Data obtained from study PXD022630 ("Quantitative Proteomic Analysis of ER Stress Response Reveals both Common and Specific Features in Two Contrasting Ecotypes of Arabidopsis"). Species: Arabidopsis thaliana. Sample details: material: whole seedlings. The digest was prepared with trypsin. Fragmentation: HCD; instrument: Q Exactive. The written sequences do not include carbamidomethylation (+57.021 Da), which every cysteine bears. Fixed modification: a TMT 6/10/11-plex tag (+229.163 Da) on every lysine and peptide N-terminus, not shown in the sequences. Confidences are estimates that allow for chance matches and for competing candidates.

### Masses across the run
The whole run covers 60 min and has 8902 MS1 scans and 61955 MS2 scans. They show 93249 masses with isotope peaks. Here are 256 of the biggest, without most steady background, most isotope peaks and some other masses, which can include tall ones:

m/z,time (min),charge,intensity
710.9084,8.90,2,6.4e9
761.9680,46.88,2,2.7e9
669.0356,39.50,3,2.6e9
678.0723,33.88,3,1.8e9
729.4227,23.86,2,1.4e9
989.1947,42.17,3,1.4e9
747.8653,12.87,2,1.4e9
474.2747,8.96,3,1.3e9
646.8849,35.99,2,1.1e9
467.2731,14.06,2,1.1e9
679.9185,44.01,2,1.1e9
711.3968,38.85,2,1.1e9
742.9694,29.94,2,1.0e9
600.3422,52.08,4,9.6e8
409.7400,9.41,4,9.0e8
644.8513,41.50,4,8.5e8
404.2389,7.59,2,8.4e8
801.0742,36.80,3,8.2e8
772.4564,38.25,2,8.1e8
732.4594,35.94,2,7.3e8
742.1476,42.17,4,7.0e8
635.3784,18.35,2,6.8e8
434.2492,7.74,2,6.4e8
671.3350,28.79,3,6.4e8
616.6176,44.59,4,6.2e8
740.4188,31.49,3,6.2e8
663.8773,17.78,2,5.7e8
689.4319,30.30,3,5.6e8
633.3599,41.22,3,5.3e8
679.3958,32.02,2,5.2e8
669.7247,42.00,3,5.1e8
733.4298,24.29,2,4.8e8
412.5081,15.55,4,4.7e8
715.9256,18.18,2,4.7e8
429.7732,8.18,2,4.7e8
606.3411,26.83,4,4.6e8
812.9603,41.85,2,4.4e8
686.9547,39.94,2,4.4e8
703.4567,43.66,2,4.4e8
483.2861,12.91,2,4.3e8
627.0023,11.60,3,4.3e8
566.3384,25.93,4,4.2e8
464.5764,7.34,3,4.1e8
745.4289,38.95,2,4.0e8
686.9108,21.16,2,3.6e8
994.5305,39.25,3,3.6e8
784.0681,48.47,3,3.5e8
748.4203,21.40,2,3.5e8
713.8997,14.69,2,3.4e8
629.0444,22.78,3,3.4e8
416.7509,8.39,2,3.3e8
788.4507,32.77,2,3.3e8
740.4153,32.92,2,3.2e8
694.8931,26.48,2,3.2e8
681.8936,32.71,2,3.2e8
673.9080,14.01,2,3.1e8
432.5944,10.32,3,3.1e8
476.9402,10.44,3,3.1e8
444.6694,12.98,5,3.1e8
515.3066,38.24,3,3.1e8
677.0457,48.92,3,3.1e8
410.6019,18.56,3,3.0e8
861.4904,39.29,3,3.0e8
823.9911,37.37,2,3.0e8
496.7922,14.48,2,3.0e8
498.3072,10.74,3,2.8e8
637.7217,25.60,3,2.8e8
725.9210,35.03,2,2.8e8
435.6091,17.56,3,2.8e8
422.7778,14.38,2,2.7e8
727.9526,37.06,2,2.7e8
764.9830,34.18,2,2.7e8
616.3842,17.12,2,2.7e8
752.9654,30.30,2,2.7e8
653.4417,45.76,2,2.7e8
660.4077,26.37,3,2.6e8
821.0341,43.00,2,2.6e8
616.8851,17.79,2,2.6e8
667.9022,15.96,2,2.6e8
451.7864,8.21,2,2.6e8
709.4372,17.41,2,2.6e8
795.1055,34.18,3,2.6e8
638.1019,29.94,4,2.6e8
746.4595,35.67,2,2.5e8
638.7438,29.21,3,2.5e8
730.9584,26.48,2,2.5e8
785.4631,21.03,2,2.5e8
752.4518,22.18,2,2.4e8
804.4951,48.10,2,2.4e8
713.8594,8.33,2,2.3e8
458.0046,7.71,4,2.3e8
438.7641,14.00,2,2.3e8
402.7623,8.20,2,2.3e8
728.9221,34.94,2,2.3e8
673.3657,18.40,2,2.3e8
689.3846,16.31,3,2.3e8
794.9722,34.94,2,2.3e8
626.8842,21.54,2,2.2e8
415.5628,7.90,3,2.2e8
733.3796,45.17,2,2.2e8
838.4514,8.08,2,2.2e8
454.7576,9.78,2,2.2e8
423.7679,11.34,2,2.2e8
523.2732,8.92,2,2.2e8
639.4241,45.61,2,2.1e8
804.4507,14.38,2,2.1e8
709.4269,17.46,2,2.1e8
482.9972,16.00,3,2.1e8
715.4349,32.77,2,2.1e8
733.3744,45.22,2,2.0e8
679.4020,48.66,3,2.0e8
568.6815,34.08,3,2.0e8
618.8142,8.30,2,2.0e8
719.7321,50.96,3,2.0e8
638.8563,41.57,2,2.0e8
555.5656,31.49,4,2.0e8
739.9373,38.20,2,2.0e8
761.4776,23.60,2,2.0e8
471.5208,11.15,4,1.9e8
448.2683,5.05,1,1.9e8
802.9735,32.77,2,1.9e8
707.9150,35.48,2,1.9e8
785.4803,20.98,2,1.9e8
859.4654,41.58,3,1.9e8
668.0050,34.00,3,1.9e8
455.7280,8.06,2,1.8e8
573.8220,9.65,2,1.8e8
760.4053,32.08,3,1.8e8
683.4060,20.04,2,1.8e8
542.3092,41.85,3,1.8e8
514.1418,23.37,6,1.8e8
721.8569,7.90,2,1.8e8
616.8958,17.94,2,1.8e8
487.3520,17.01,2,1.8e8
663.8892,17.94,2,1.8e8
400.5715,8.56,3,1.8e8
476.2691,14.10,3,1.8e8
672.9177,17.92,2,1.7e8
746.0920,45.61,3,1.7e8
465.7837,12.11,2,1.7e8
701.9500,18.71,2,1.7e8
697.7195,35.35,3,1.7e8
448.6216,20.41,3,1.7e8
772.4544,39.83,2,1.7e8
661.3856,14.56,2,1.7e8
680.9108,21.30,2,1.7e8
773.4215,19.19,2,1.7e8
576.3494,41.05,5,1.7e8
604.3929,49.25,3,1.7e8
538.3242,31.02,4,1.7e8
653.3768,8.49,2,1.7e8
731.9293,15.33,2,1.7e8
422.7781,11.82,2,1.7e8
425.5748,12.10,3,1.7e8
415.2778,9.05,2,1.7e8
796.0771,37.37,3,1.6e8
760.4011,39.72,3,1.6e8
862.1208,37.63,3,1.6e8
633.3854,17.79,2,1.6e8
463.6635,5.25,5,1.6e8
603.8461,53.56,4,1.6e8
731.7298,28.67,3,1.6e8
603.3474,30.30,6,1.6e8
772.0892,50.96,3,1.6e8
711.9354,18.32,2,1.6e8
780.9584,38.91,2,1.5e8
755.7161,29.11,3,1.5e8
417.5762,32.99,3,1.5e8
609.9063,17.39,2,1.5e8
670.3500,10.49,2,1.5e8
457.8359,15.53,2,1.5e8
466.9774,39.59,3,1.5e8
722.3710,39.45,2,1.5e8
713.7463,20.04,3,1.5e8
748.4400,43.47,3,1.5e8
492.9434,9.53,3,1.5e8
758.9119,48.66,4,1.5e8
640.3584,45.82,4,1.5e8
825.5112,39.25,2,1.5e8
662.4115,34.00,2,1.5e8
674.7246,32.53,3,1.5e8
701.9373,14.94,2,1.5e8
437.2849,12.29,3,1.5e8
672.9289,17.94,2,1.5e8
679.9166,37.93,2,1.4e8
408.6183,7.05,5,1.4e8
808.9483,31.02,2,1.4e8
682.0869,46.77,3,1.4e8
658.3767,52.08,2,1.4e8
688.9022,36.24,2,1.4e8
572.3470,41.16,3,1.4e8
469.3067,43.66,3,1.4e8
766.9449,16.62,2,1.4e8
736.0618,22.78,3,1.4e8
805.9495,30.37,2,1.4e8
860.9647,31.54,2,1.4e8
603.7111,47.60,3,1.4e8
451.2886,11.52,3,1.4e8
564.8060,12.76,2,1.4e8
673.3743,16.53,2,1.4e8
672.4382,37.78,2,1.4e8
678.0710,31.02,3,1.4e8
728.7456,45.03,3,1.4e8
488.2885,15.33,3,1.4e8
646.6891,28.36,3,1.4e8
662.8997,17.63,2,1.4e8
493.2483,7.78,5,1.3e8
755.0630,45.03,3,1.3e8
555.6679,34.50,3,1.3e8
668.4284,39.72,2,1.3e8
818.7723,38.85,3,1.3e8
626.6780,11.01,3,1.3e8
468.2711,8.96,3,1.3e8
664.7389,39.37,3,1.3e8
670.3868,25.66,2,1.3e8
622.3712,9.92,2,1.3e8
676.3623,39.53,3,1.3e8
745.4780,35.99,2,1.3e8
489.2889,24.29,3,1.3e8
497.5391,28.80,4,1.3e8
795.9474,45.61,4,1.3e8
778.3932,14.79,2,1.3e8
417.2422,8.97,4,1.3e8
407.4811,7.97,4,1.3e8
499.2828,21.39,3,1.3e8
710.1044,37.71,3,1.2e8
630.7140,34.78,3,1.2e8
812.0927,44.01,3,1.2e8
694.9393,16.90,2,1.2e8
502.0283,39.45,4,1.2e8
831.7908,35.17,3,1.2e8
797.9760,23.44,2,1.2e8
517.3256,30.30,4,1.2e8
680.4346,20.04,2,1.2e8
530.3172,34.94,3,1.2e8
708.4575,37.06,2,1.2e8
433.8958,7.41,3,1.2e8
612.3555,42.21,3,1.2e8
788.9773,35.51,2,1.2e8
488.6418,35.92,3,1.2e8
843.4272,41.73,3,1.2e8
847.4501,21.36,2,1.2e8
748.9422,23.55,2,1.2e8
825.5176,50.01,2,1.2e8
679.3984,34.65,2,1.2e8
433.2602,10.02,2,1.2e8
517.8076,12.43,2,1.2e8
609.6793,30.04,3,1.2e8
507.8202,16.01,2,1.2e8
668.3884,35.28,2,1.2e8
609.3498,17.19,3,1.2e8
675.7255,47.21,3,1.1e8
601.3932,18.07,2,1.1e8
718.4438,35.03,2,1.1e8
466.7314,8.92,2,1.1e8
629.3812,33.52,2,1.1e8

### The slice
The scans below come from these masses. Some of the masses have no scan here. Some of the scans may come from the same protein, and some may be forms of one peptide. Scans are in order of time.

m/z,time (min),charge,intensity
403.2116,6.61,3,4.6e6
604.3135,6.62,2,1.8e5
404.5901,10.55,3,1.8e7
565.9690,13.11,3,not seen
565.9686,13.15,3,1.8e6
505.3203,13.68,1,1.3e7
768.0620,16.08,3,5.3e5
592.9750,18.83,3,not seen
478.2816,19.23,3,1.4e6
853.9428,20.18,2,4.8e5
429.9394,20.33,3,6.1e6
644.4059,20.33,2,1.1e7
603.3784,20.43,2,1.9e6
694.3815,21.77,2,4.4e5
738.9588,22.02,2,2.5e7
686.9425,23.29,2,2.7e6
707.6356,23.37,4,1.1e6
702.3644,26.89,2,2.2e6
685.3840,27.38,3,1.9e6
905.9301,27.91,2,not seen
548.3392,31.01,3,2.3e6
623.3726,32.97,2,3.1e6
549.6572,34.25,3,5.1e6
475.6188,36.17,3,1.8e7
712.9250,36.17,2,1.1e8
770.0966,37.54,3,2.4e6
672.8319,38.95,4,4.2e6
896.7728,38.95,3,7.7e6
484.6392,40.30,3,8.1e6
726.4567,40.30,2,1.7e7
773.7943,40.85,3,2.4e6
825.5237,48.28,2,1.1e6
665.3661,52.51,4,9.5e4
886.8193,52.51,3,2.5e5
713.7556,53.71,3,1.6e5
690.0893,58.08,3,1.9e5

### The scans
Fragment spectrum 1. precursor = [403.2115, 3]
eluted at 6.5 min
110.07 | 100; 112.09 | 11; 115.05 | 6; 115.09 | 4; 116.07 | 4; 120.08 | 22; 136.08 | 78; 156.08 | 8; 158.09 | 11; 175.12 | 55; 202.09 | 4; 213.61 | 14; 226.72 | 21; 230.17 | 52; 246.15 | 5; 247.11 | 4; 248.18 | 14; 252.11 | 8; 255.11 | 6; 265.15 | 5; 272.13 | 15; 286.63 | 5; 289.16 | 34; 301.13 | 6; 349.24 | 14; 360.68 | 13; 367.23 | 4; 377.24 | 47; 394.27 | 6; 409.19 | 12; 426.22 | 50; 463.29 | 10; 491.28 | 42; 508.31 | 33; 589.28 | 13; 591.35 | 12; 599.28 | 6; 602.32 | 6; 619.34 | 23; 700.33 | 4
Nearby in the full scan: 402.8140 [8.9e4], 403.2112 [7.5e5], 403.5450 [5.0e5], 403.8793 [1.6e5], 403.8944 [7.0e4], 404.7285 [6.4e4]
Ions assigned: 110.07 (Imm-H) | 112.09 (Imm-R-NH3) | 120.08 (Imm-F) | 136.08 (Imm-Y) | 158.09 (y1-NH3) | 175.12 (y1) | 213.61 (y3^2) | 230.17 (cleaved tag) | 252.11 (HN internal) | 272.13 (y2-NH3) | 286.63 (y4-NH3^2) | 289.16 (y2) | 301.13 (YH internal) | 349.24 (a1) | 377.24 (b1) | 409.19 (y3-NH3) | 426.22 (y3) | 463.29 (a2) | 491.28 (b2) | 589.28 (y4) | 591.35 (a3) | 602.32 (b3-NH3) | 619.34 (b3)
Leading candidate: FNQYHNR 90%

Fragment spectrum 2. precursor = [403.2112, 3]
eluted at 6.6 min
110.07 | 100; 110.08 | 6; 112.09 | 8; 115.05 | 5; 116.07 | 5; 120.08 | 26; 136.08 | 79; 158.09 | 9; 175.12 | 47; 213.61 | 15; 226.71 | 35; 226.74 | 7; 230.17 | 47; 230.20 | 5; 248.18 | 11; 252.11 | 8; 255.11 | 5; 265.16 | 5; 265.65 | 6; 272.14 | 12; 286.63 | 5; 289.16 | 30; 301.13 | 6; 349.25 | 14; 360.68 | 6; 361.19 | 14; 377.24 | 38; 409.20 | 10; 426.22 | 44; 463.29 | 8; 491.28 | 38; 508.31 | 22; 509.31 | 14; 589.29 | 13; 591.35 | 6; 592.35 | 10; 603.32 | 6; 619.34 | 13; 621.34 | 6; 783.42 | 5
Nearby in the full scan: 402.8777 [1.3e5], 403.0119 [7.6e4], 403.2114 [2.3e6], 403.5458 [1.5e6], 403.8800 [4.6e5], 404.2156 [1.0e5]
The same precursor as scan 1 and at about the same time. Shared peaks include that scan's b1, b2, b3, y1, y2, y3, y3^2 and y4.
Ions assigned: 110.07 (Imm-H) | 112.09 (Imm-R-NH3) | 120.08 (Imm-F) | 136.08 (Imm-Y) | 158.09 (y1-NH3) | 175.12 (y1) | 213.61 (y3^2) | 230.17 (cleaved tag) | 252.11 (HN internal) | 272.14 (y2-NH3) | 286.63 (y4-NH3^2) | 289.16 (y2) | 301.13 (YH internal) | 349.25 (a1) | 377.24 (b1) | 409.20 (y3-NH3) | 426.22 (y3) | 463.29 (a2) | 491.28 (b2) | 589.29 (y4) | 619.34 (b3)
Leading candidate: FNQYHNR 90%

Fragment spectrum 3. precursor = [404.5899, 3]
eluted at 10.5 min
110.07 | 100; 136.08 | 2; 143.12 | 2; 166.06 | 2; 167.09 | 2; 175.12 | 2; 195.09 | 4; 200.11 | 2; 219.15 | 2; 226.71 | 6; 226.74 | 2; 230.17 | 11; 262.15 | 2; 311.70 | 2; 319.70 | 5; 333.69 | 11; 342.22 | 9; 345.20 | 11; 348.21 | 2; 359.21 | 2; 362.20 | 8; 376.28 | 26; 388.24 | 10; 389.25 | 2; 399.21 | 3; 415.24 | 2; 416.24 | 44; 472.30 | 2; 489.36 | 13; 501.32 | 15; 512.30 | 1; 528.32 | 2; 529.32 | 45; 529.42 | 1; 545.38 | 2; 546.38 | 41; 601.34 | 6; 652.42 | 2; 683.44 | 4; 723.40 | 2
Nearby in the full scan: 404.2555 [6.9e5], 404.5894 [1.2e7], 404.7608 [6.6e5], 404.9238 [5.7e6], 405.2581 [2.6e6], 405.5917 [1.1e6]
Ions assigned: 110.07 (Imm-H) | 167.09 (HG-CO internal) | 195.09 (HG internal) | 230.17 (cleaved tag) | 333.69 (b4^2) | 342.22 (y4^2) | 345.20 (b1) | 362.20 (b5^2) | 376.28 (y1) | 388.24 (a2) | 389.25 (a2 M+1) | 416.24 (b2) | 489.36 (y2) | 501.32 (a3) | 529.32 (b3) | 546.38 (y3) | 683.44 (y4) | 723.40 (b5)
Leading candidate: DALHGIK 80%; DALHGLK 10%
Mass alone cannot separate the I and L versions.

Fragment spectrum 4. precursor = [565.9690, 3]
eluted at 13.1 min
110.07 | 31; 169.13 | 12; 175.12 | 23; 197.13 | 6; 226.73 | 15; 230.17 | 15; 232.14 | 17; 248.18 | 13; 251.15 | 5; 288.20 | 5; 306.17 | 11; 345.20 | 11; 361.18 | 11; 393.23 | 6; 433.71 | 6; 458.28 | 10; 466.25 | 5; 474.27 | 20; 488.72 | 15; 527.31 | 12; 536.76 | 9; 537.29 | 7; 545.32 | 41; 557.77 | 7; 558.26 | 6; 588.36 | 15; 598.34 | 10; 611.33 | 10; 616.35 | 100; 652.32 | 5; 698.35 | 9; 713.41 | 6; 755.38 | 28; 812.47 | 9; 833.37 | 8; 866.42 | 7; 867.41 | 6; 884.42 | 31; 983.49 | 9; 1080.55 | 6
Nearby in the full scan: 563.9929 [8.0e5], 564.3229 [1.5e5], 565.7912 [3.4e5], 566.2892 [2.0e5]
Ions assigned: 110.07 (Imm-H) | 169.13 (PV-CO internal) | 175.12 (y1) | 197.13 (PV internal) | 230.17 (cleaved tag) | 232.14 (y2) | 251.15 (HL internal) | 306.17 (y5^2) | 345.20 (b1) | 361.18 (y3) | 433.71 (y8-H2O^2) | 458.28 (b2) | 474.27 (y4) | 527.31 (b3-H2O) | 545.32 (b3) | 588.36 (a4) | 598.34 (b4-H2O) | 611.33 (y5) | 616.35 (b4) | 698.35 (y6) | 713.41 (b5) | 755.38 (y7) | 812.47 (b6) | 884.42 (y8) | 983.49 (y9) | 1080.55 (y10)
Leading candidate: DLSAPVEGSHLEGR 90%

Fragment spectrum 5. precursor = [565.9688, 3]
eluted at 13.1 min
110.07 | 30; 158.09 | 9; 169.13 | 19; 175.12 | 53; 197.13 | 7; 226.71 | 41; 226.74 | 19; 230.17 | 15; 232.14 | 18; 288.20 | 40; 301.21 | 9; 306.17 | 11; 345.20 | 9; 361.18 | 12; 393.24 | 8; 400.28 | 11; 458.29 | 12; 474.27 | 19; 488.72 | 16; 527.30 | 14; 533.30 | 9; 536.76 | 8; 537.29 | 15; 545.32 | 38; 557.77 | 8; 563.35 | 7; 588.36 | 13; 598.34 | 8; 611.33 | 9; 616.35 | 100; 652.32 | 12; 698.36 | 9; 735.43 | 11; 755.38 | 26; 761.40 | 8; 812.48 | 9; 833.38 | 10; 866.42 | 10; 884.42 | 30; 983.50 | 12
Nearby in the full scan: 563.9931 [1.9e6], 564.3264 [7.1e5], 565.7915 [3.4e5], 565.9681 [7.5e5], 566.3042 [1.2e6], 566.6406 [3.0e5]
The same precursor as scan 4 and at about the same time. Recurring here: that scan's y3, y4, y5, y5^2, y6, y7, y8 and y9.
Ions assigned: 110.07 (Imm-H) | 158.09 (y1-NH3) | 169.13 (PV-CO internal) | 175.12 (y1) | 197.13 (PV internal) | 230.17 (cleaved tag) | 232.14 (y2) | 306.17 (y5^2) | 345.20 (b1) | 361.18 (y3) | 458.29 (b2) | 474.27 (y4) | 527.30 (b3-H2O) | 545.32 (b3) | 588.36 (a4) | 598.34 (b4-H2O) | 611.33 (y5) | 616.35 (b4) | 698.36 (y6) | 755.38 (y7) | 812.48 (b6) | 884.42 (y8) | 983.50 (y9)
Leading candidate: DLSAPVEGSHLEGR 90%

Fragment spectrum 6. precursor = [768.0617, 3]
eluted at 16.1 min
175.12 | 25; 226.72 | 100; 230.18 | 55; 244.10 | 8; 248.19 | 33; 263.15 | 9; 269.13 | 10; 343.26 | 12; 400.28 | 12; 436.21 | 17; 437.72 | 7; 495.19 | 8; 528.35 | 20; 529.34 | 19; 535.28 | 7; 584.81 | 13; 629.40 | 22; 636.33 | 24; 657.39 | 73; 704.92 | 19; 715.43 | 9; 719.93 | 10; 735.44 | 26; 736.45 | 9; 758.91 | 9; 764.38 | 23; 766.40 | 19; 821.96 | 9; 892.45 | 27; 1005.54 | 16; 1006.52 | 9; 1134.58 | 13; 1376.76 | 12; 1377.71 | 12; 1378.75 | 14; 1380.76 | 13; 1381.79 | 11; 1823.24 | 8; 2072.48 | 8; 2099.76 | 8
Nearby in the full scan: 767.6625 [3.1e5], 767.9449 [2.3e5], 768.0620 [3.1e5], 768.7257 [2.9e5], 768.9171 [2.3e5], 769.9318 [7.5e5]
Ions assigned: 175.12 (y1) | 230.18 (cleaved tag) | 269.13 (PGN internal) | 343.26 (b1) | 400.28 (b2) | 436.21 (y3) | 437.72 (y7-H2O^2) | 528.35 (b3) | 535.28 (y4) | 629.40 (a4) | 636.33 (y5) | 657.39 (b4) | 764.38 (y6) | 892.45 (y7) | 1005.54 (y8) | 1134.58 (y9)
Leading candidate: LGQEPGNNEEIQQTVCTR 99%

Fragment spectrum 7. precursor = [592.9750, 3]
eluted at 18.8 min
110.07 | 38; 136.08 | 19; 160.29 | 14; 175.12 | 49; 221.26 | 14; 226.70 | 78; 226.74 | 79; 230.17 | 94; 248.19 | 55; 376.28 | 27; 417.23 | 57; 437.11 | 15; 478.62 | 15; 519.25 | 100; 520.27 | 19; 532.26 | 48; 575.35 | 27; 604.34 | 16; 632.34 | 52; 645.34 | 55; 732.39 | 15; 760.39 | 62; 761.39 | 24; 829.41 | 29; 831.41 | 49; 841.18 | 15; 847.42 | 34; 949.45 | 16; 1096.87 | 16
Ions assigned: 175.12 (y1) | 230.17 (cleaved tag) | 417.23 (y3) | 519.25 (b2) | 532.26 (y4) | 604.34 (a3) | 632.34 (b3) | 645.34 (y5) | 760.39 (b4) | 761.39 (b4 M+1) | 829.41 (b5-H2O) | 831.41 (y7) | 847.42 (b5)
Leading candidate: CELQSVADLN[+0.9840]NQR 95%

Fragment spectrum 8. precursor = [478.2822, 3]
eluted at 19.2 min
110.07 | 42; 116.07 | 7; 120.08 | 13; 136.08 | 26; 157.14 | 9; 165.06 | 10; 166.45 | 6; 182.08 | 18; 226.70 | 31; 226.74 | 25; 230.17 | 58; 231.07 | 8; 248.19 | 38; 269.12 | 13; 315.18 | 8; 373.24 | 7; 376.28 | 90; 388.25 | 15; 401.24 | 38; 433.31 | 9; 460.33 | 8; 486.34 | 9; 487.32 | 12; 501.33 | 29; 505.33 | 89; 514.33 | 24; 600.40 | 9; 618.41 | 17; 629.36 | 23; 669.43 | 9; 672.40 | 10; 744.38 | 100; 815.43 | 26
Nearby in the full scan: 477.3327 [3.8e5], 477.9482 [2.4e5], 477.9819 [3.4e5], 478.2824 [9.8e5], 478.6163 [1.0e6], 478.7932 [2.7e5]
Ions assigned: 230.17 (cleaved tag) | 231.07 (DD internal) | 373.24 (a2) | 376.28 (y1) | 401.24 (b2) | 487.32 (y2-H2O) | 505.33 (y2) | 514.33 (b3) | 600.40 (y3-H2O) | 618.41 (y3) | 629.36 (b4) | 744.38 (b5) | 815.43 (b6)
Leading candidate: GNIDDALEK 99%

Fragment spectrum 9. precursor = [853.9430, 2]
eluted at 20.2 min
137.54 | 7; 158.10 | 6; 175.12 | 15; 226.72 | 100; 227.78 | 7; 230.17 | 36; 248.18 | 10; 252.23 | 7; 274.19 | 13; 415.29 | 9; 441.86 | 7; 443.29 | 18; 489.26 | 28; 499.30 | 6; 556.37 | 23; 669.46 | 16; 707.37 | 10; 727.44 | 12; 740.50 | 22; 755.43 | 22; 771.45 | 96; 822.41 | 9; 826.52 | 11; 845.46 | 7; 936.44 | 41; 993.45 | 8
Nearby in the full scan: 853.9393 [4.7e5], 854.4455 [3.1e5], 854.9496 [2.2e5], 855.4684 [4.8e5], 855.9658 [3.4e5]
Ions assigned: 158.10 (y1-NH3) | 175.12 (y1) | 230.17 (cleaved tag) | 274.19 (y2) | 489.26 (b3) | 707.37 (b5) | 771.45 (y7) | 936.44 (b7) | 993.45 (b8)
Leading candidate: SGDFANN[+0.9840]GPTLEVR 90%

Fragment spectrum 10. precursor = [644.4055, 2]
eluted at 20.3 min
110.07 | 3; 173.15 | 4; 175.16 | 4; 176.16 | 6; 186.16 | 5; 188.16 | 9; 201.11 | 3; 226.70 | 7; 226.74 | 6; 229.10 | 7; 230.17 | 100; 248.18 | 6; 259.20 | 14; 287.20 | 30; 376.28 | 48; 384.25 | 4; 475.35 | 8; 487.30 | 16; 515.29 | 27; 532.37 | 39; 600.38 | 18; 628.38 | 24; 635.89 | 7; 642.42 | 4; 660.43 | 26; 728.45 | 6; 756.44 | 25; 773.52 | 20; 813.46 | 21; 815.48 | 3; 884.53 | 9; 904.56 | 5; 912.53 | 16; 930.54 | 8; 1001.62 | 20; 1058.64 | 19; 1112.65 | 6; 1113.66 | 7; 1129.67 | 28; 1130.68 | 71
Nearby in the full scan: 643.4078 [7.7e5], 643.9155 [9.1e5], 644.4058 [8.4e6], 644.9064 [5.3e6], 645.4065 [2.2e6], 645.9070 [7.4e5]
Ions assigned: 201.11 (PM-CO internal) | 229.10 (PM internal) | 230.17 (cleaved tag) | 259.20 (a1) | 287.20 (b1) | 376.28 (y1) | 384.25 (b2) | 475.35 (y2) | 487.30 (a3) | 515.29 (b3) | 532.37 (y3) | 600.38 (a4) | 628.38 (b4) | 635.89 (prec-NH3^2) | 642.42 (y4-H2O) | 660.43 (y4) | 728.45 (a5) | 756.44 (b5) | 773.52 (y5) | 813.46 (b6) | 884.53 (a7) | 904.56 (y6) | 912.53 (b7) | 1001.62 (y7)
Leading candidate: GPMLQGVK 99%

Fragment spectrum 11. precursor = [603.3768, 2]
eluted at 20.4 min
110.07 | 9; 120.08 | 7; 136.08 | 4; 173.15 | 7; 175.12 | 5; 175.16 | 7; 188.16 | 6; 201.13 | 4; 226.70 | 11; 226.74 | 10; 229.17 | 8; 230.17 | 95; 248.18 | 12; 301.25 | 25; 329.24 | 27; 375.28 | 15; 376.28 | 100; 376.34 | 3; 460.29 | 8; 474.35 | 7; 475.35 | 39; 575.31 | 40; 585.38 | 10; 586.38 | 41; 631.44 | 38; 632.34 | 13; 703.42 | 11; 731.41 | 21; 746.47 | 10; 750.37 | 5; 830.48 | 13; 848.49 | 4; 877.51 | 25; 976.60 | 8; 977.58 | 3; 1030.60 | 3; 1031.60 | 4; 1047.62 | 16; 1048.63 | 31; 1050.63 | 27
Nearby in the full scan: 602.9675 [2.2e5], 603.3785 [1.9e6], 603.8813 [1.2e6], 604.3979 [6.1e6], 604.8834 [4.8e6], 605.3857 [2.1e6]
Ions assigned: 230.17 (cleaved tag) | 301.25 (a1) | 329.24 (b1) | 376.28 (y1) | 460.29 (b2) | 475.35 (y2) | 575.31 (b3) | 631.44 (y4) | 632.34 (b4) | 703.42 (a5) | 731.41 (b5) | 746.47 (y5) | 830.48 (b6) | 877.51 (y6)
Leading candidate: VMDGVVK 99%

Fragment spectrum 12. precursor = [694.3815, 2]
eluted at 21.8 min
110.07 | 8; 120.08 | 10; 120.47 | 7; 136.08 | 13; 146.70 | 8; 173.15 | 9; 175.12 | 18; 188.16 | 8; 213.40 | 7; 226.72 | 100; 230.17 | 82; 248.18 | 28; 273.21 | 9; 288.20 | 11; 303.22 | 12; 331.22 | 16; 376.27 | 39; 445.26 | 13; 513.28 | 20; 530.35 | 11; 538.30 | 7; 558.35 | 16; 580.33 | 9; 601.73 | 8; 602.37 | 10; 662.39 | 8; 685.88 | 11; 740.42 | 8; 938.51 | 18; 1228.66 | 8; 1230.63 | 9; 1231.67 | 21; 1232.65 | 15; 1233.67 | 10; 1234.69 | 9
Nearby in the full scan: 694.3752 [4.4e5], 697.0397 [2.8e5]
Ions assigned: none
Leading candidate: unidentified

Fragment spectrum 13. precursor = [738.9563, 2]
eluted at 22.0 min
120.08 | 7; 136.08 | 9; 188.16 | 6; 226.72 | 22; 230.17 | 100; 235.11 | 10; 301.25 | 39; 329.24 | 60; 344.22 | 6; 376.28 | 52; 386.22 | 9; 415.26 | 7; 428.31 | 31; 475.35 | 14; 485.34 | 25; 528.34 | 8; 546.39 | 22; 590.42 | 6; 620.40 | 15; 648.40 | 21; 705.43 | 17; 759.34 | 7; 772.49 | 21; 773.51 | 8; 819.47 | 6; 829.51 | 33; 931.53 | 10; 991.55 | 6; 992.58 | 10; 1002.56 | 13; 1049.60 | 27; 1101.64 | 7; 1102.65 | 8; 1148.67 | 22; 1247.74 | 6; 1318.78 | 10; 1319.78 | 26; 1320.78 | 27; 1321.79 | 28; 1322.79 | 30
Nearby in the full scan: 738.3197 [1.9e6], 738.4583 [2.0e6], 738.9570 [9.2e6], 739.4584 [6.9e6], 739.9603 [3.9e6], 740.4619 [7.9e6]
Ions assigned: 136.08 (Imm-Y) | 230.17 (cleaved tag) | 301.25 (a1) | 329.24 (b1) | 376.28 (y1) | 415.26 (y6^2) | 428.31 (b2) | 475.35 (y2) | 485.34 (b3) | 546.39 (y3) | 620.40 (a4) | 648.40 (b4) | 705.43 (b5) | 772.49 (y5) | 829.51 (y6) | 931.53 (b7) | 992.58 (y7) | 1002.56 (b8) | 1049.60 (y8) | 1101.64 (b9) | 1102.65 (b9 M+1) | 1148.67 (y9)
Leading candidate: VVGYGPEAVK 99%

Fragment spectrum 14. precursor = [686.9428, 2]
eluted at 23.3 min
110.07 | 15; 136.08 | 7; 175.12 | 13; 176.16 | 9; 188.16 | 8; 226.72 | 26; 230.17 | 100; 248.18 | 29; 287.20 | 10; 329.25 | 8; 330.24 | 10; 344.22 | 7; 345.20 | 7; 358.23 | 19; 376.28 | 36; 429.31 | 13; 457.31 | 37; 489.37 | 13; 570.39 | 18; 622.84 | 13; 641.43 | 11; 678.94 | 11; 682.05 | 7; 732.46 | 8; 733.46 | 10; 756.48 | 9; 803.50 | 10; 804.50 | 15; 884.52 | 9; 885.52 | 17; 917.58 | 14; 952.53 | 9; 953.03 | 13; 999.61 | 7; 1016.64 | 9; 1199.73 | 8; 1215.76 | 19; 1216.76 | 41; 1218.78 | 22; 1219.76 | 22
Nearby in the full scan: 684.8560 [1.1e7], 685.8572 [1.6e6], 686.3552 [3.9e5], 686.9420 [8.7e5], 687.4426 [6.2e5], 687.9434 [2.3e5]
Ions assigned: 230.17 (cleaved tag) | 287.20 (b1) | 330.24 (a2) | 358.23 (b2) | 376.28 (y1) | 429.31 (a3) | 457.31 (b3) | 489.37 (y2) | 570.39 (b4) | 641.43 (b5) | 732.46 (y4) | 803.50 (y5) | 884.52 (b7)
Leading candidate: GAVLANELK 99%

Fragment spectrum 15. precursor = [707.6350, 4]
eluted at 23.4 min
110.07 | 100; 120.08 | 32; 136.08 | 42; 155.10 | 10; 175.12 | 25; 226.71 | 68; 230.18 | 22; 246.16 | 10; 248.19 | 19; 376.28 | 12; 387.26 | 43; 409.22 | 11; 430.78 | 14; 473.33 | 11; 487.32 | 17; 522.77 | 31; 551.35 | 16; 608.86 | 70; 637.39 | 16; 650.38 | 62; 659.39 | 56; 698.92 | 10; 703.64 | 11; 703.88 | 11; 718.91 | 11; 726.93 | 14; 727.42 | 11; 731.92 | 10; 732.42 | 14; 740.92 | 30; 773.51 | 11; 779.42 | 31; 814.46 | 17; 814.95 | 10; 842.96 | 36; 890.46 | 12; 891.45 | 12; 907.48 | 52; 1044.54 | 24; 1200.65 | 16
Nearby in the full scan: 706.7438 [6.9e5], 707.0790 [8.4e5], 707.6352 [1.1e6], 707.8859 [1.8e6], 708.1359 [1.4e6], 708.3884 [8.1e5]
Ions assigned: 110.07 (Imm-H) | 120.08 (Imm-F) | 136.08 (Imm-Y) | 175.12 (y1) | 230.18 (cleaved tag) | 246.16 (y2) | 387.26 (b3^2) | 409.22 (y3) | 430.78 (b4^2) | 487.32 (b5^2) | 522.77 (y8^2) | 551.35 (b6^2) | 608.86 (b7^2) | 650.38 (y5) | 659.39 (b8^2) | 731.92 (b9-H2O^2) | 732.42 (b9-NH3^2) | 740.92 (b9^2) | 773.51 (b3) | 779.42 (y6) | 814.46 (b10^2) | 814.95 (b10^2 M+1) | 842.96 (b11^2) | 890.46 (y7-NH3) | 907.48 (y7) | 1044.54 (y8) | 1200.65 (y10)
Leading candidate: KADSLQDTYFGVHQEQLYAR 99%

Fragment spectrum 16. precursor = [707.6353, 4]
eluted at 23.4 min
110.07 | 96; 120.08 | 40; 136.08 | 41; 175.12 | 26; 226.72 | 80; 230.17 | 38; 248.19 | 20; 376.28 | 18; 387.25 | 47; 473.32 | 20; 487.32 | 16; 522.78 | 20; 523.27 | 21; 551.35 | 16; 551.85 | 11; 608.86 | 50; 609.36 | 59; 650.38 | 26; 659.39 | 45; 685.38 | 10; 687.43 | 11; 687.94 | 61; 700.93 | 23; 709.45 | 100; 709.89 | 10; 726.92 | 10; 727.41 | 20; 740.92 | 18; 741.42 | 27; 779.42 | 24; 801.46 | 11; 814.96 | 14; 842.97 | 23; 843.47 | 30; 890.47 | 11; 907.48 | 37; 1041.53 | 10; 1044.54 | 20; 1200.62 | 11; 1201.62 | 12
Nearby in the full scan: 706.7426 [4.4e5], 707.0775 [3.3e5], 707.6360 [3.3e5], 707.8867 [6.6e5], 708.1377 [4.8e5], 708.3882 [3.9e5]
Same precursor as scan 15 and at about the same time. The peaks in common include scan 15's b11^2, y1, y5, y6, y7, y8, y8^2 and y10.
Ions assigned: 110.07 (Imm-H) | 120.08 (Imm-F) | 136.08 (Imm-Y) | 175.12 (y1) | 230.17 (cleaved tag) | 387.25 (b3^2) | 487.32 (b5^2) | 522.78 (y8^2) | 523.27 (y8^2 M+1) | 551.35 (b6^2) | 551.85 (b6^2 M+1) | 608.86 (b7^2) | 609.36 (b7^2 M+1) | 650.38 (y5) | 659.39 (b8^2) | 740.92 (b9^2) | 741.42 (b9^2 M+1) | 779.42 (y6) | 842.97 (b11^2) | 843.47 (b11^2 M+1) | 890.47 (y7-NH3) | 907.48 (y7) | 1044.54 (y8) | 1200.62 (y10) | 1201.62 (b17-NH3^2)
Leading candidate: KADSLQDTYFGVHQEQLYAR 99%

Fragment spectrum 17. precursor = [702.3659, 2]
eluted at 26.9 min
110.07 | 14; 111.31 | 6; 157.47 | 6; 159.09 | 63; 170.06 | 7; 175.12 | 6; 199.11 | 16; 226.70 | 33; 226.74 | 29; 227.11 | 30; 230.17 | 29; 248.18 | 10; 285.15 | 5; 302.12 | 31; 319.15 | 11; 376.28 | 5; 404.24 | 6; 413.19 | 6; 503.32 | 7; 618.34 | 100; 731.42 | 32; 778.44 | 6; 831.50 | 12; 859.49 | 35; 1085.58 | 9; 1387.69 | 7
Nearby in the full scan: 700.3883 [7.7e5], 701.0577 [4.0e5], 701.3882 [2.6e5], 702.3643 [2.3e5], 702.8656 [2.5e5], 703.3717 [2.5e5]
Ions assigned: 159.09 (Imm-W) | 199.11 (PE-CO internal) | 227.11 (PE internal) | 230.17 (cleaved tag) | 302.12 (y2-NH3) | 319.15 (y2) | 404.24 (b2) | 413.19 (PEW internal) | 503.32 (b3) | 618.34 (b4) | 731.42 (b5) | 831.50 (a6) | 859.49 (b6) | 1085.58 (b8)
Leading candidate: SSVDIQPEWN 99%

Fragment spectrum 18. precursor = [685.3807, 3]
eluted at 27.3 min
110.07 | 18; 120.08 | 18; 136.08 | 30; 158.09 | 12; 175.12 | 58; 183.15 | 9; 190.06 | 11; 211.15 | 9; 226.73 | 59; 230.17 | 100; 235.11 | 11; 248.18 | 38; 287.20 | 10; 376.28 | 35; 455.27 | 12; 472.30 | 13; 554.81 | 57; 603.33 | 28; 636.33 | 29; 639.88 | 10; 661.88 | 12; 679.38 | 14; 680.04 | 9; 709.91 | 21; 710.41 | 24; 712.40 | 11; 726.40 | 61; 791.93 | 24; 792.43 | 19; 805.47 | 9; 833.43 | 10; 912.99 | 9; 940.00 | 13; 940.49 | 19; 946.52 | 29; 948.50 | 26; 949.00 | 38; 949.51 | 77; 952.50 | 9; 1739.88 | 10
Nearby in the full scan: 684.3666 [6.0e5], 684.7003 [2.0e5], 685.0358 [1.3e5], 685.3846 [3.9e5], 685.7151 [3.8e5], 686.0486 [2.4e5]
Ions assigned: 120.08 (Imm-F) | 158.09 (y1-NH3) | 175.12 (y1) | 183.15 (PL-CO internal) | 211.15 (PL internal) | 230.17 (cleaved tag) | 235.11 (FS internal) | 287.20 (b1) | 455.27 (y4-NH3) | 472.30 (y4) | 554.81 (b6^2) | 603.33 (y5) | 636.33 (b4) | 661.88 (b8^2) | 679.38 (prec-H2O^3) | 709.91 (y10^2) | 710.41 (y10^2 M+1) | 726.40 (b9^2) | 791.93 (b10^2) | 792.43 (b10^2 M+1) | 833.43 (y7) | 946.52 (y8)
Leading candidate: GFSDKDLTEMPLSR 99%

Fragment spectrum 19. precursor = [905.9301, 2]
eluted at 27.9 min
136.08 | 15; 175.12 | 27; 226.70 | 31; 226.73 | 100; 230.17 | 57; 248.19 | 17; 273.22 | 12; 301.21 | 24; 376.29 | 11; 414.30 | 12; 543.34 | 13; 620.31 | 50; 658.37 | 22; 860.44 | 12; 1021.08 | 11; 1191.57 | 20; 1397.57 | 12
Ions assigned: 175.12 (y1) | 230.17 (cleaved tag) | 273.22 (a1) | 301.21 (b1) | 414.30 (b2) | 620.31 (y4) | 658.37 (b4) | 1191.57 (b9) | 1397.57 (y11)
Leading candidate: ALEDTEGMDWCVR 99%

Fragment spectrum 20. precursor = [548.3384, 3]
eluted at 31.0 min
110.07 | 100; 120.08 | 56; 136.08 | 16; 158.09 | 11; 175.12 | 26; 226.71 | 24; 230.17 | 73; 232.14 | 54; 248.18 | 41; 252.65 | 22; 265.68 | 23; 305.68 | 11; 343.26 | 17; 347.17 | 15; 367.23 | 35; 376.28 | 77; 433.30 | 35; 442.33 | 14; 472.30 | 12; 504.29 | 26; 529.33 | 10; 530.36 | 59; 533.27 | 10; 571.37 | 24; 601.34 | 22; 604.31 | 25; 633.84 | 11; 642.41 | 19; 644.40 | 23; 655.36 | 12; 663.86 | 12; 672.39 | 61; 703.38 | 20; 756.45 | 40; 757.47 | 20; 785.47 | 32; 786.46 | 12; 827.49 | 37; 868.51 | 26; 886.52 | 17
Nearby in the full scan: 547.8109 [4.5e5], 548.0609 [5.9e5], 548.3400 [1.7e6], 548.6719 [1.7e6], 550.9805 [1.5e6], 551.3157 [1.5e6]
Ions assigned: 230.17 (cleaved tag) | 265.68 (y3^2) | 343.26 (b1) | 376.28 (y1) | 433.30 (y2) | 472.30 (b2) | 530.36 (y3) | 601.34 (b3) | 644.40 (y4) | 672.39 (b4) | 757.47 (a5) | 785.47 (b5) | 868.51 (b6-H2O) | 886.52 (b6)
Leading candidate: LEEALTINPGK 99%

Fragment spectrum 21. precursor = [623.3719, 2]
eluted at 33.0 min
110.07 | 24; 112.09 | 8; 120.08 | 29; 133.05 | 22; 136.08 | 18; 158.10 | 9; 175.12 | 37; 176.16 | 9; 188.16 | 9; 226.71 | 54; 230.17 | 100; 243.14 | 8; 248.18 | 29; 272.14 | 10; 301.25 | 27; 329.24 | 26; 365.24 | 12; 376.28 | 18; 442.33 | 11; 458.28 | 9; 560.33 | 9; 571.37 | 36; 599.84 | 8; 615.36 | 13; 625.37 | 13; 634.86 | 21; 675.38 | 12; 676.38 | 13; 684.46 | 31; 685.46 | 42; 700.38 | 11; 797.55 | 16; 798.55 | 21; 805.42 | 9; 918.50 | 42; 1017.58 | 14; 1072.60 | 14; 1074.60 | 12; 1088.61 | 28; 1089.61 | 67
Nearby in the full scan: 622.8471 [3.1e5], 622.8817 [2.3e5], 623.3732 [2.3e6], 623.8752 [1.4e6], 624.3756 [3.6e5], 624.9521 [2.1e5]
Ions assigned: 112.09 (Imm-R-NH3) | 133.05 (Imm-C(cam)) | 158.10 (y1-NH3) | 175.12 (y1) | 230.17 (cleaved tag) | 272.14 (y2-NH3) | 301.25 (a1) | 329.24 (b1) | 442.33 (b2) | 571.37 (b3) | 675.38 (y5) | 684.46 (b4) | 797.55 (b5)
Leading candidate: VLELLCNR 99%

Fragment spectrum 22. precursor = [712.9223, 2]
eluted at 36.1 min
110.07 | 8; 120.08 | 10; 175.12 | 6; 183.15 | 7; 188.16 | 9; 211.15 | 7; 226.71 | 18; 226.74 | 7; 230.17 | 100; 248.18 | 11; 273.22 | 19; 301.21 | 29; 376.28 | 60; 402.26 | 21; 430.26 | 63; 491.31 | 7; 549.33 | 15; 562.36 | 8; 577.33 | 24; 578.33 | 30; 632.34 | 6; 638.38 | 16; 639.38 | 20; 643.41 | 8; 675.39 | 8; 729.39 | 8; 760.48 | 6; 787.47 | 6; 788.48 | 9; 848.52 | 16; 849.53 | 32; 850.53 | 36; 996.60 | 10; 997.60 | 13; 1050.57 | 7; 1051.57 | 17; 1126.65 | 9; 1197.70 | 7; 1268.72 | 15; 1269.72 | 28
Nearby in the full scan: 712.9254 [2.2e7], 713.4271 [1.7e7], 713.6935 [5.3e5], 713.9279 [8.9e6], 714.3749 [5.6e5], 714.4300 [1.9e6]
Ions assigned: 120.08 (Imm-F) | 230.17 (cleaved tag) | 273.22 (a1) | 301.21 (b1) | 376.28 (y1) | 402.26 (a2) | 430.26 (b2) | 491.31 (y2) | 549.33 (a3) | 577.33 (b3) | 638.38 (y3) | 787.47 (b5) | 848.52 (y5)
Leading candidate: AEFPIFDK 99%

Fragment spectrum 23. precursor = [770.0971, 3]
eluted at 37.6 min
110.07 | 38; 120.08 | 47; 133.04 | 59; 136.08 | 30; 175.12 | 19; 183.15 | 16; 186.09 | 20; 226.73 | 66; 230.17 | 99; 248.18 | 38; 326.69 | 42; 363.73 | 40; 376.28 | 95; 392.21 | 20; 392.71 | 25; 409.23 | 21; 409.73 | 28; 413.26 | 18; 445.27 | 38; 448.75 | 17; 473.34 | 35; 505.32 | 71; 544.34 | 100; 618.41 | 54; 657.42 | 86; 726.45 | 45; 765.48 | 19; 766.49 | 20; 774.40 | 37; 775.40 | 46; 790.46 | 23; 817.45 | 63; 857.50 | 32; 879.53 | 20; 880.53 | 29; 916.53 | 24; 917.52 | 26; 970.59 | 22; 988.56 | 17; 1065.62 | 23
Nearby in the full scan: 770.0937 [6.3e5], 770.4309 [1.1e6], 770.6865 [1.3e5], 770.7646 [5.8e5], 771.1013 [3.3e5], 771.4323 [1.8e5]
Ions assigned: 120.08 (Imm-F) | 133.04 (Imm-C(cam)) | 186.09 (GAG internal) | 230.17 (cleaved tag) | 376.28 (y1) | 445.27 (b3) | 505.32 (y2) | 544.34 (b4) | 618.41 (y3) | 657.42 (b5) | 765.48 (y4) | 817.45 (b6) | 879.53 (y5) | 916.53 (b7) | 917.52 (b7 M+1)
Leading candidate: GSAVICVAEGAGQNFLEK 99%

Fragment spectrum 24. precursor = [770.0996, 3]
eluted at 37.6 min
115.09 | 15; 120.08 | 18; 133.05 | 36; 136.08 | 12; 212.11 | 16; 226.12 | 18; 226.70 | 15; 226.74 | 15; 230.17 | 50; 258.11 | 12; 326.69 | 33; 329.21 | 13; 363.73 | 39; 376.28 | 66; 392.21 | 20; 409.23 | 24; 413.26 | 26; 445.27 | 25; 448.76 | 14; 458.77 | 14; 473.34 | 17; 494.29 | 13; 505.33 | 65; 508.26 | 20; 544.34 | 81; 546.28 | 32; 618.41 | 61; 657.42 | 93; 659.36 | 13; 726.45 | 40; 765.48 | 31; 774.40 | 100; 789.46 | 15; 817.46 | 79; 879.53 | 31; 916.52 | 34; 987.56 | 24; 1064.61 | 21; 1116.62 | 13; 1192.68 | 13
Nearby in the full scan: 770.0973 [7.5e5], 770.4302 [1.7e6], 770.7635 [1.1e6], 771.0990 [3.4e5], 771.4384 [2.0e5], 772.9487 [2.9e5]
Same precursor as scan 23 and at about the same time. Shared peaks include scan 23's b5, b6, b7, y1, y2, y3, y4 and y5.
Ions assigned: 120.08 (Imm-F) | 133.05 (Imm-C(cam)) | 230.17 (cleaved tag) | 258.11 (AEG internal) | 376.28 (y1) | 445.27 (b3) | 505.33 (y2) | 544.34 (b4) | 618.41 (y3) | 657.42 (b5) | 765.48 (y4) | 789.46 (a6) | 817.46 (b6) | 879.53 (y5) | 916.52 (b7) | 987.56 (b8) | 1064.61 (y7) | 1116.62 (b9) | 1192.68 (y9)
Leading candidate: GSAVICVAEGAGQNFLEK 99%

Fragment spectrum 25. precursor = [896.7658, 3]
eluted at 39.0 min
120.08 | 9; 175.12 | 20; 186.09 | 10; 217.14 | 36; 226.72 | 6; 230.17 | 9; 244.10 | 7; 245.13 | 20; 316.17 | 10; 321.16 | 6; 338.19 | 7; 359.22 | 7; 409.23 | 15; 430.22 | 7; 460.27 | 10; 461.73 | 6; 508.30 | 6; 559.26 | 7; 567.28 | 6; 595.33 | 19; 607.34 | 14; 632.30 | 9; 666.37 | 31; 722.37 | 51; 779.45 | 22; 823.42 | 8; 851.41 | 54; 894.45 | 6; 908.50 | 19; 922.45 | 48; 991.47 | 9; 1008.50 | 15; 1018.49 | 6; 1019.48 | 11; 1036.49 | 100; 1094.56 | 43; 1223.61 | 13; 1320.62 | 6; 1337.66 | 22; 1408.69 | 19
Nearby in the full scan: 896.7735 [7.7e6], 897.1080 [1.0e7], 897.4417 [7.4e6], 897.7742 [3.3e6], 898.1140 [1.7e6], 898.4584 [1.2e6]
Ions assigned: 120.08 (Imm-F) | 175.12 (y1) | 186.09 (AN internal) | 217.14 (PF-CO internal) | 230.17 (cleaved tag) | 244.10 (NE internal) | 245.13 (PF internal) | 316.17 (PFA internal) | 321.16 (y2-NH3) | 338.19 (y2) | 359.22 (b1) | 409.23 (y3) | 430.22 (ANPF internal) | 460.27 (b2) | 508.30 (y4) | 559.26 (PFANE internal) | 595.33 (y5) | 607.34 (b3) | 666.37 (y6) | 722.37 (b4) | 779.45 (y7) | 823.42 (a5) | 851.41 (b5) | 894.45 (a6) | 908.50 (y8) | 922.45 (b6) | 1008.50 (a7) | 1018.49 (b7-H2O) | 1036.49 (b7) | 1094.56 (y10) | 1223.61 (y11) | 1320.62 (y12-NH3) | 1337.66 (y12) | 1408.69 (y13)
Leading candidate: ETFDEANPFANEGEEIASVAYR 99%

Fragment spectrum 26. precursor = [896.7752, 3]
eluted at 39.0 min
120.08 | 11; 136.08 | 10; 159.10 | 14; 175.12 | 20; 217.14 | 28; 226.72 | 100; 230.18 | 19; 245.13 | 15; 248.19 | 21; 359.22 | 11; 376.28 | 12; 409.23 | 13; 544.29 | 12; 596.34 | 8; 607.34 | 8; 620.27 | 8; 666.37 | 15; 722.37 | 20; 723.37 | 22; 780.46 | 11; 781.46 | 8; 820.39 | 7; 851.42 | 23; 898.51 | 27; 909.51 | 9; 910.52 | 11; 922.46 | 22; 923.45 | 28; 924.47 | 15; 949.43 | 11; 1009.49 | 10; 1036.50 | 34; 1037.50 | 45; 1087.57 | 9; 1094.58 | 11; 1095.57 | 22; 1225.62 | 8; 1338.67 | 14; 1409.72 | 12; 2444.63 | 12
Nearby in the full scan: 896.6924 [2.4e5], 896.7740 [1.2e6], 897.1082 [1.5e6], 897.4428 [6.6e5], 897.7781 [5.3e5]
Same precursor as scan 25 and at about the same time. Shared peaks include scan 25's b4, b5, b6, b7, y1, y3, y6 and y10.
Ions assigned: 120.08 (Imm-F) | 136.08 (Imm-Y) | 175.12 (y1) | 230.18 (cleaved tag) | 359.22 (b1) | 409.23 (y3) | 607.34 (b3) | 666.37 (y6) | 722.37 (b4) | 851.42 (b5) | 922.46 (b6) | 1036.50 (b7) | 1094.58 (y10)
Leading candidate: ETFDEANPFANEGEEIASVAYR 99%

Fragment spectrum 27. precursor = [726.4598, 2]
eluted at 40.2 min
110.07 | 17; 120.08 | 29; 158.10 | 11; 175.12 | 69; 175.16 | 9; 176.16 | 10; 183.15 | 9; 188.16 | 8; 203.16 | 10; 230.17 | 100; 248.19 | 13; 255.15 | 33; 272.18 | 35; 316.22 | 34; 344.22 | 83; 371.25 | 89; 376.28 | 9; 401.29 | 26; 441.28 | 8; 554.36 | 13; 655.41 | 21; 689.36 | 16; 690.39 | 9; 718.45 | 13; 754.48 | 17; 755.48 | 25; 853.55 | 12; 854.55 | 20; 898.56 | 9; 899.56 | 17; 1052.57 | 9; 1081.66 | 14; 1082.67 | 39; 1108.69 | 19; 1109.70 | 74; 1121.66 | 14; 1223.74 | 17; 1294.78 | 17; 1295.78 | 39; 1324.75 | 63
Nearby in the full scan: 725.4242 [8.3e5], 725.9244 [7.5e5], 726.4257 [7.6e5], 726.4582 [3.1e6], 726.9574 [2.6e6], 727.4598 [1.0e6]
Ions assigned: 158.10 (y1-NH3) | 175.12 (y1) | 230.17 (cleaved tag) | 255.15 (y2-NH3) | 272.18 (y2) | 316.22 (a1) | 344.22 (b1) | 371.25 (y3) | 441.28 (b2) | 554.36 (b3) | 655.41 (b4) | 754.48 (b5) | 853.55 (b6) | 898.56 (y8) | 1081.66 (b8) | 1108.69 (y10)
Leading candidate: NPLTVVLDVPR 99%

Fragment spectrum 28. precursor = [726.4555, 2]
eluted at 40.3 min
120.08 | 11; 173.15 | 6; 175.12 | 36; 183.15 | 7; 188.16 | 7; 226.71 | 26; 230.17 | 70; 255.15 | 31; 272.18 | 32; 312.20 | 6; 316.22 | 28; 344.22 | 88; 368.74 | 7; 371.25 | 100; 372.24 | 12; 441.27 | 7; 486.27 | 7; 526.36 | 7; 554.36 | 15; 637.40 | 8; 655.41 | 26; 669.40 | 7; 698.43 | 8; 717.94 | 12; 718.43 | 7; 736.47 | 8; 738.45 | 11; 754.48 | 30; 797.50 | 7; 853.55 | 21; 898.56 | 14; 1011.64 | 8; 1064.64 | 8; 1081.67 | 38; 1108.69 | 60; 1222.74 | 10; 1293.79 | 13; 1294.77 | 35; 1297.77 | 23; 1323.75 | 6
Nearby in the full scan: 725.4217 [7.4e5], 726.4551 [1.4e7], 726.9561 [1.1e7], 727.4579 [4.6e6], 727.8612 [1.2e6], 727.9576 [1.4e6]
Same precursor as scan 27 and at about the same time. The peaks in common include that scan's b5, b6, b8, y1, y2, y3, y8 and y10.
Ions assigned: 175.12 (y1) | 230.17 (cleaved tag) | 255.15 (y2-NH3) | 272.18 (y2) | 312.20 (PLT internal) | 316.22 (a1) | 344.22 (b1) | 371.25 (y3) | 372.24 (y3 M+1) | 441.27 (b2) | 486.27 (y4) | 526.36 (a3) | 554.36 (b3) | 637.40 (b4-H2O) | 655.41 (b4) | 698.43 (y6) | 717.94 (prec-NH3^2) | 718.43 (prec-NH3^2 M+1) | 736.47 (b5-H2O) | 754.48 (b5) | 797.50 (y7) | 853.55 (b6) | 898.56 (y8) | 1011.64 (y9) | 1064.64 (b8-NH3) | 1081.67 (b8) | 1108.69 (y10)
Leading candidate: NPLTVVLDVPR 99%

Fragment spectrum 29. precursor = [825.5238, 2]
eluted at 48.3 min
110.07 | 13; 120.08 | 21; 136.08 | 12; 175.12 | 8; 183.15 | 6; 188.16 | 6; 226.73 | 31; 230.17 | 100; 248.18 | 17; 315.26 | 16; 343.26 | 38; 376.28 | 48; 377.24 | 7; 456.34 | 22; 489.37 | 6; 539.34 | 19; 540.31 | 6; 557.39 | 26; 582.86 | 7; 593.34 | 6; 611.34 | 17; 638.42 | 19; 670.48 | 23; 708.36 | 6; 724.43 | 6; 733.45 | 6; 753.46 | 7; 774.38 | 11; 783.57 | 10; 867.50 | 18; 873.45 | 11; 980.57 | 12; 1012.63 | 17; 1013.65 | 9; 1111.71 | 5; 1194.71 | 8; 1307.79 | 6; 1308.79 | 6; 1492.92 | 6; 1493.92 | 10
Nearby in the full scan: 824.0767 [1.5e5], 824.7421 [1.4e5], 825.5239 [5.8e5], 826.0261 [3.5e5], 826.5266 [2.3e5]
Ions assigned: 136.08 (Imm-Y) | 230.17 (cleaved tag) | 315.26 (a1) | 343.26 (b1) | 376.28 (y1) | 456.34 (b2) | 539.34 (y2) | 557.39 (b3) | 638.42 (y3) | 670.48 (b4) | 783.57 (b5) | 867.50 (y5) | 980.57 (y6) | 1012.63 (b7) | 1013.65 (b7 M+1) | 1111.71 (b8) | 1194.71 (y8) | 1307.79 (y9) | 1308.79 (y9 M+1)
Leading candidate: LLTLINDVYK 99%

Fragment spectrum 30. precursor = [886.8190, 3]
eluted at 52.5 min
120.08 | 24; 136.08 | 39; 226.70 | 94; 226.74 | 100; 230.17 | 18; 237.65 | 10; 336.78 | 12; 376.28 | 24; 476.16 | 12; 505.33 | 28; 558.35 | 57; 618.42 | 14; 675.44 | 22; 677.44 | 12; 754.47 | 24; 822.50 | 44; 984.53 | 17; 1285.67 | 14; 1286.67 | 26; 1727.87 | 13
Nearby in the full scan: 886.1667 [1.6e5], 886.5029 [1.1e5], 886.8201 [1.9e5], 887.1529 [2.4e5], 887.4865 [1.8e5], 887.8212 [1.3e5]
Ions assigned: 120.08 (Imm-F) | 136.08 (Imm-Y) | 230.17 (cleaved tag) | 376.28 (y1) | 505.33 (y2) | 558.35 (b3) | 618.42 (y3) | 675.44 (y4) | 754.47 (b5) | 822.50 (y5) | 984.53 (b7) | 1285.67 (b10)
Leading candidate: SIQPVDDSVDYFQIFGLEK 99%

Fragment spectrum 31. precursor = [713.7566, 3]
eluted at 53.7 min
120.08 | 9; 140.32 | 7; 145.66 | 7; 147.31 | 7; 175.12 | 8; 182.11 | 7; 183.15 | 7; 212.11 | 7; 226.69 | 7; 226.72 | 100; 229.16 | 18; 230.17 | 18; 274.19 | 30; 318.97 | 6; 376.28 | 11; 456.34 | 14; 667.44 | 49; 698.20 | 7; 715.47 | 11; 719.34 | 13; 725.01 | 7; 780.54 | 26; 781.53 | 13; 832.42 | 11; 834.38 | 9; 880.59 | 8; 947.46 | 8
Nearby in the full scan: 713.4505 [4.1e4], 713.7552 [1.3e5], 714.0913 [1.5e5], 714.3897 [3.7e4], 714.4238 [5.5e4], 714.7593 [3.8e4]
Ions assigned: 175.12 (y1) | 230.17 (cleaved tag) | 274.19 (y2) | 456.34 (b2) | 667.44 (b4) | 719.34 (y6) | 780.54 (b5) | 781.53 (b5 M+1) | 834.38 (y7) | 947.46 (y8)
Leading candidate: ILPNIVVLTIDQDSDVR 99%

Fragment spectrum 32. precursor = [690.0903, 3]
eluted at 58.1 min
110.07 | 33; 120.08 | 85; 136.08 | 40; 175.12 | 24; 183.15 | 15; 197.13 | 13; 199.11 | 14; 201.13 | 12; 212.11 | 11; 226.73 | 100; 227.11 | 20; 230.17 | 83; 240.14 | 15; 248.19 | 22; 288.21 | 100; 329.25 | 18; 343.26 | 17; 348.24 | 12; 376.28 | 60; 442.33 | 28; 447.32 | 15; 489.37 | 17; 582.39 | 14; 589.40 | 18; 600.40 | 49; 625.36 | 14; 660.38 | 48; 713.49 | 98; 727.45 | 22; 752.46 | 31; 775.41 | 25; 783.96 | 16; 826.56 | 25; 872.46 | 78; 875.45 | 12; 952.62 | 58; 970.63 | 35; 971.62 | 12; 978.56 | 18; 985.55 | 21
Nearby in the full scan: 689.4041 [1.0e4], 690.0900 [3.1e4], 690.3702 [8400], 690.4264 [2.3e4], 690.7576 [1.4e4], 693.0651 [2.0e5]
Ions assigned: 175.12 (y1) | 201.13 (SI internal) | 230.17 (cleaved tag) | 288.21 (y2) | 329.25 (b1) | 442.33 (b2) | 582.39 (b4-H2O) | 600.40 (b4) | 660.38 (y6) | 713.49 (b5) | 775.41 (y7) | 826.56 (b6) | 872.46 (y8) | 952.62 (b8-H2O) | 970.63 (b8) | 971.62 (b8 M+1) | 985.55 (y9)
Leading candidate: VIGTLLGSILPDGTVDIR 99%

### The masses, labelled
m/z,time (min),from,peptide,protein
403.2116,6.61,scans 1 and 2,FNQYHNR,a variant or close relative of TIF3D1
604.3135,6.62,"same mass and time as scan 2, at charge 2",FNQYHNR,a variant or close relative of TIF3D1
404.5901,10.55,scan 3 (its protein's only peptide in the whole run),DALHGIK (I or L uncertain),hypothetical protein (A0A7G2FCS9) (rests on one peptide)
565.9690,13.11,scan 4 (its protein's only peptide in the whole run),DLSAPVEGSHLEGR,hypothetical protein (A0A7G2F6T4) (rests on one peptide)
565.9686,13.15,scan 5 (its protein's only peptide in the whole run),DLSAPVEGSHLEGR,hypothetical protein (A0A7G2F6T4) (rests on one peptide)
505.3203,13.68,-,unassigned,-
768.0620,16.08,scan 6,LGQEPGNNEEIQQTVCTR,GPX2
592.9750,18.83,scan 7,CELQSVADLN[+0.9840]NQR,TIF3D1
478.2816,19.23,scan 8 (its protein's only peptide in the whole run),GNIDDALEK,Prokaryotic-type class I peptide chain release factors domain-containing protein (A0A178W3I9) (rests on one peptide)
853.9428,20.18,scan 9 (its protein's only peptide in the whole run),SGDFANN[+0.9840]GPTLEVR,hypothetical protein (A0A7G2F6T4) (rests on one peptide)
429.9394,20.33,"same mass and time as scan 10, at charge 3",GPMLQGVK,ACO3
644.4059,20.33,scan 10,GPMLQGVK,ACO3
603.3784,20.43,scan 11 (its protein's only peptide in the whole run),VMDGVVK,PME1 (A0A178V019) (rests on one peptide)
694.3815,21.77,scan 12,unassigned,-
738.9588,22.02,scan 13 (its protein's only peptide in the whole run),VVGYGPEAVK,FKBP13 (rests on one peptide)
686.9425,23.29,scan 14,GAVLANELK,a variant or close relative of TIF3D1
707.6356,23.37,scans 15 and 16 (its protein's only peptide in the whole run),KADSLQDTYFGVHQEQLYAR,HCAR (rests on one peptide)
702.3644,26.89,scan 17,SSVDIQPEWN,TIF3D1
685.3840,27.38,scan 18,GFSDKDLTEMPLSR,PFK5
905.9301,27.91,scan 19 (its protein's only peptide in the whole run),ALEDTEGMDWCVR,RAP (rests on one peptide)
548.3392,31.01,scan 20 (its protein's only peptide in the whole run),LEEALTINPGK,TOM20-2 (rests on one peptide)
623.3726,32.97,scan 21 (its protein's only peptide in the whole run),VLELLCNR,TRAPPC5 (rests on one peptide)
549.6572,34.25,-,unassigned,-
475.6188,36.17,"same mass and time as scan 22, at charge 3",AEFPIFDK,GPX2 (or a close relative)
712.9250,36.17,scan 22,AEFPIFDK,GPX2 (or a close relative)
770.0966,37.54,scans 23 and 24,GSAVICVAEGAGQNFLEK,PFK5
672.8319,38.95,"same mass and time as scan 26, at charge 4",ETFDEANPFANEGEEIASVAYR,TIF3D1
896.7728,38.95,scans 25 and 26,ETFDEANPFANEGEEIASVAYR,TIF3D1
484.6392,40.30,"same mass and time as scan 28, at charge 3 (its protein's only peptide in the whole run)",NPLTVVLDVPR,TGD2 (rests on one peptide)
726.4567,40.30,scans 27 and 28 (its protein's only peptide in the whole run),NPLTVVLDVPR,TGD2 (rests on one peptide)
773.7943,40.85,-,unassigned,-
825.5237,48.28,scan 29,LLTLINDVYK,TIF3F1
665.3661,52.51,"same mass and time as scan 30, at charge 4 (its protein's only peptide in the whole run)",SIQPVDDSVDYFQIFGLEK,HSCB (rests on one peptide)
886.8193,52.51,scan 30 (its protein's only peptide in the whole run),SIQPVDDSVDYFQIFGLEK,HSCB (rests on one peptide)
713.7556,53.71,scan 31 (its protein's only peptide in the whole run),ILPNIVVLTIDQDSDVR,CTEXP (rests on one peptide)
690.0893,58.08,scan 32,VIGTLLGSILPDGTVDIR,TIF3F1

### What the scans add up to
- Scans 1, 2, 7, 14, 17, 25 and 26: 5 peptides of Eukaryotic translation initiation factor 3 subunit D (TIF3D1, P56820) or of its close relatives.
- Scans 4, 5 and 9: 2 peptides of hypothetical protein (AT9943_LOCUS18664, A0A7G2F6T4). These scans cover residues 324-337 and 592-605 of its 966 residues.
- Scans 6 and 22: 2 peptides of Probable glutathione peroxidase 2 (GPX2, O04922). These scans cover residues 74-91 and 94-101 of its 169 residues. 1 of the peptides could also come from a close relative.
- Scans 18, 23 and 24: 2 peptides of ATP-dependent 6-phosphofructokinase 5, chloroplastic (PFK5, Q8VYN6). These scans cover residues 222-235 and 400-417 of its 537 residues.
- Scans 29 and 32: 2 peptides of Eukaryotic translation initiation factor 3 subunit F (TIF3F1, O04202). These scans cover residues 52-69 and 211-220 of its 293 residues.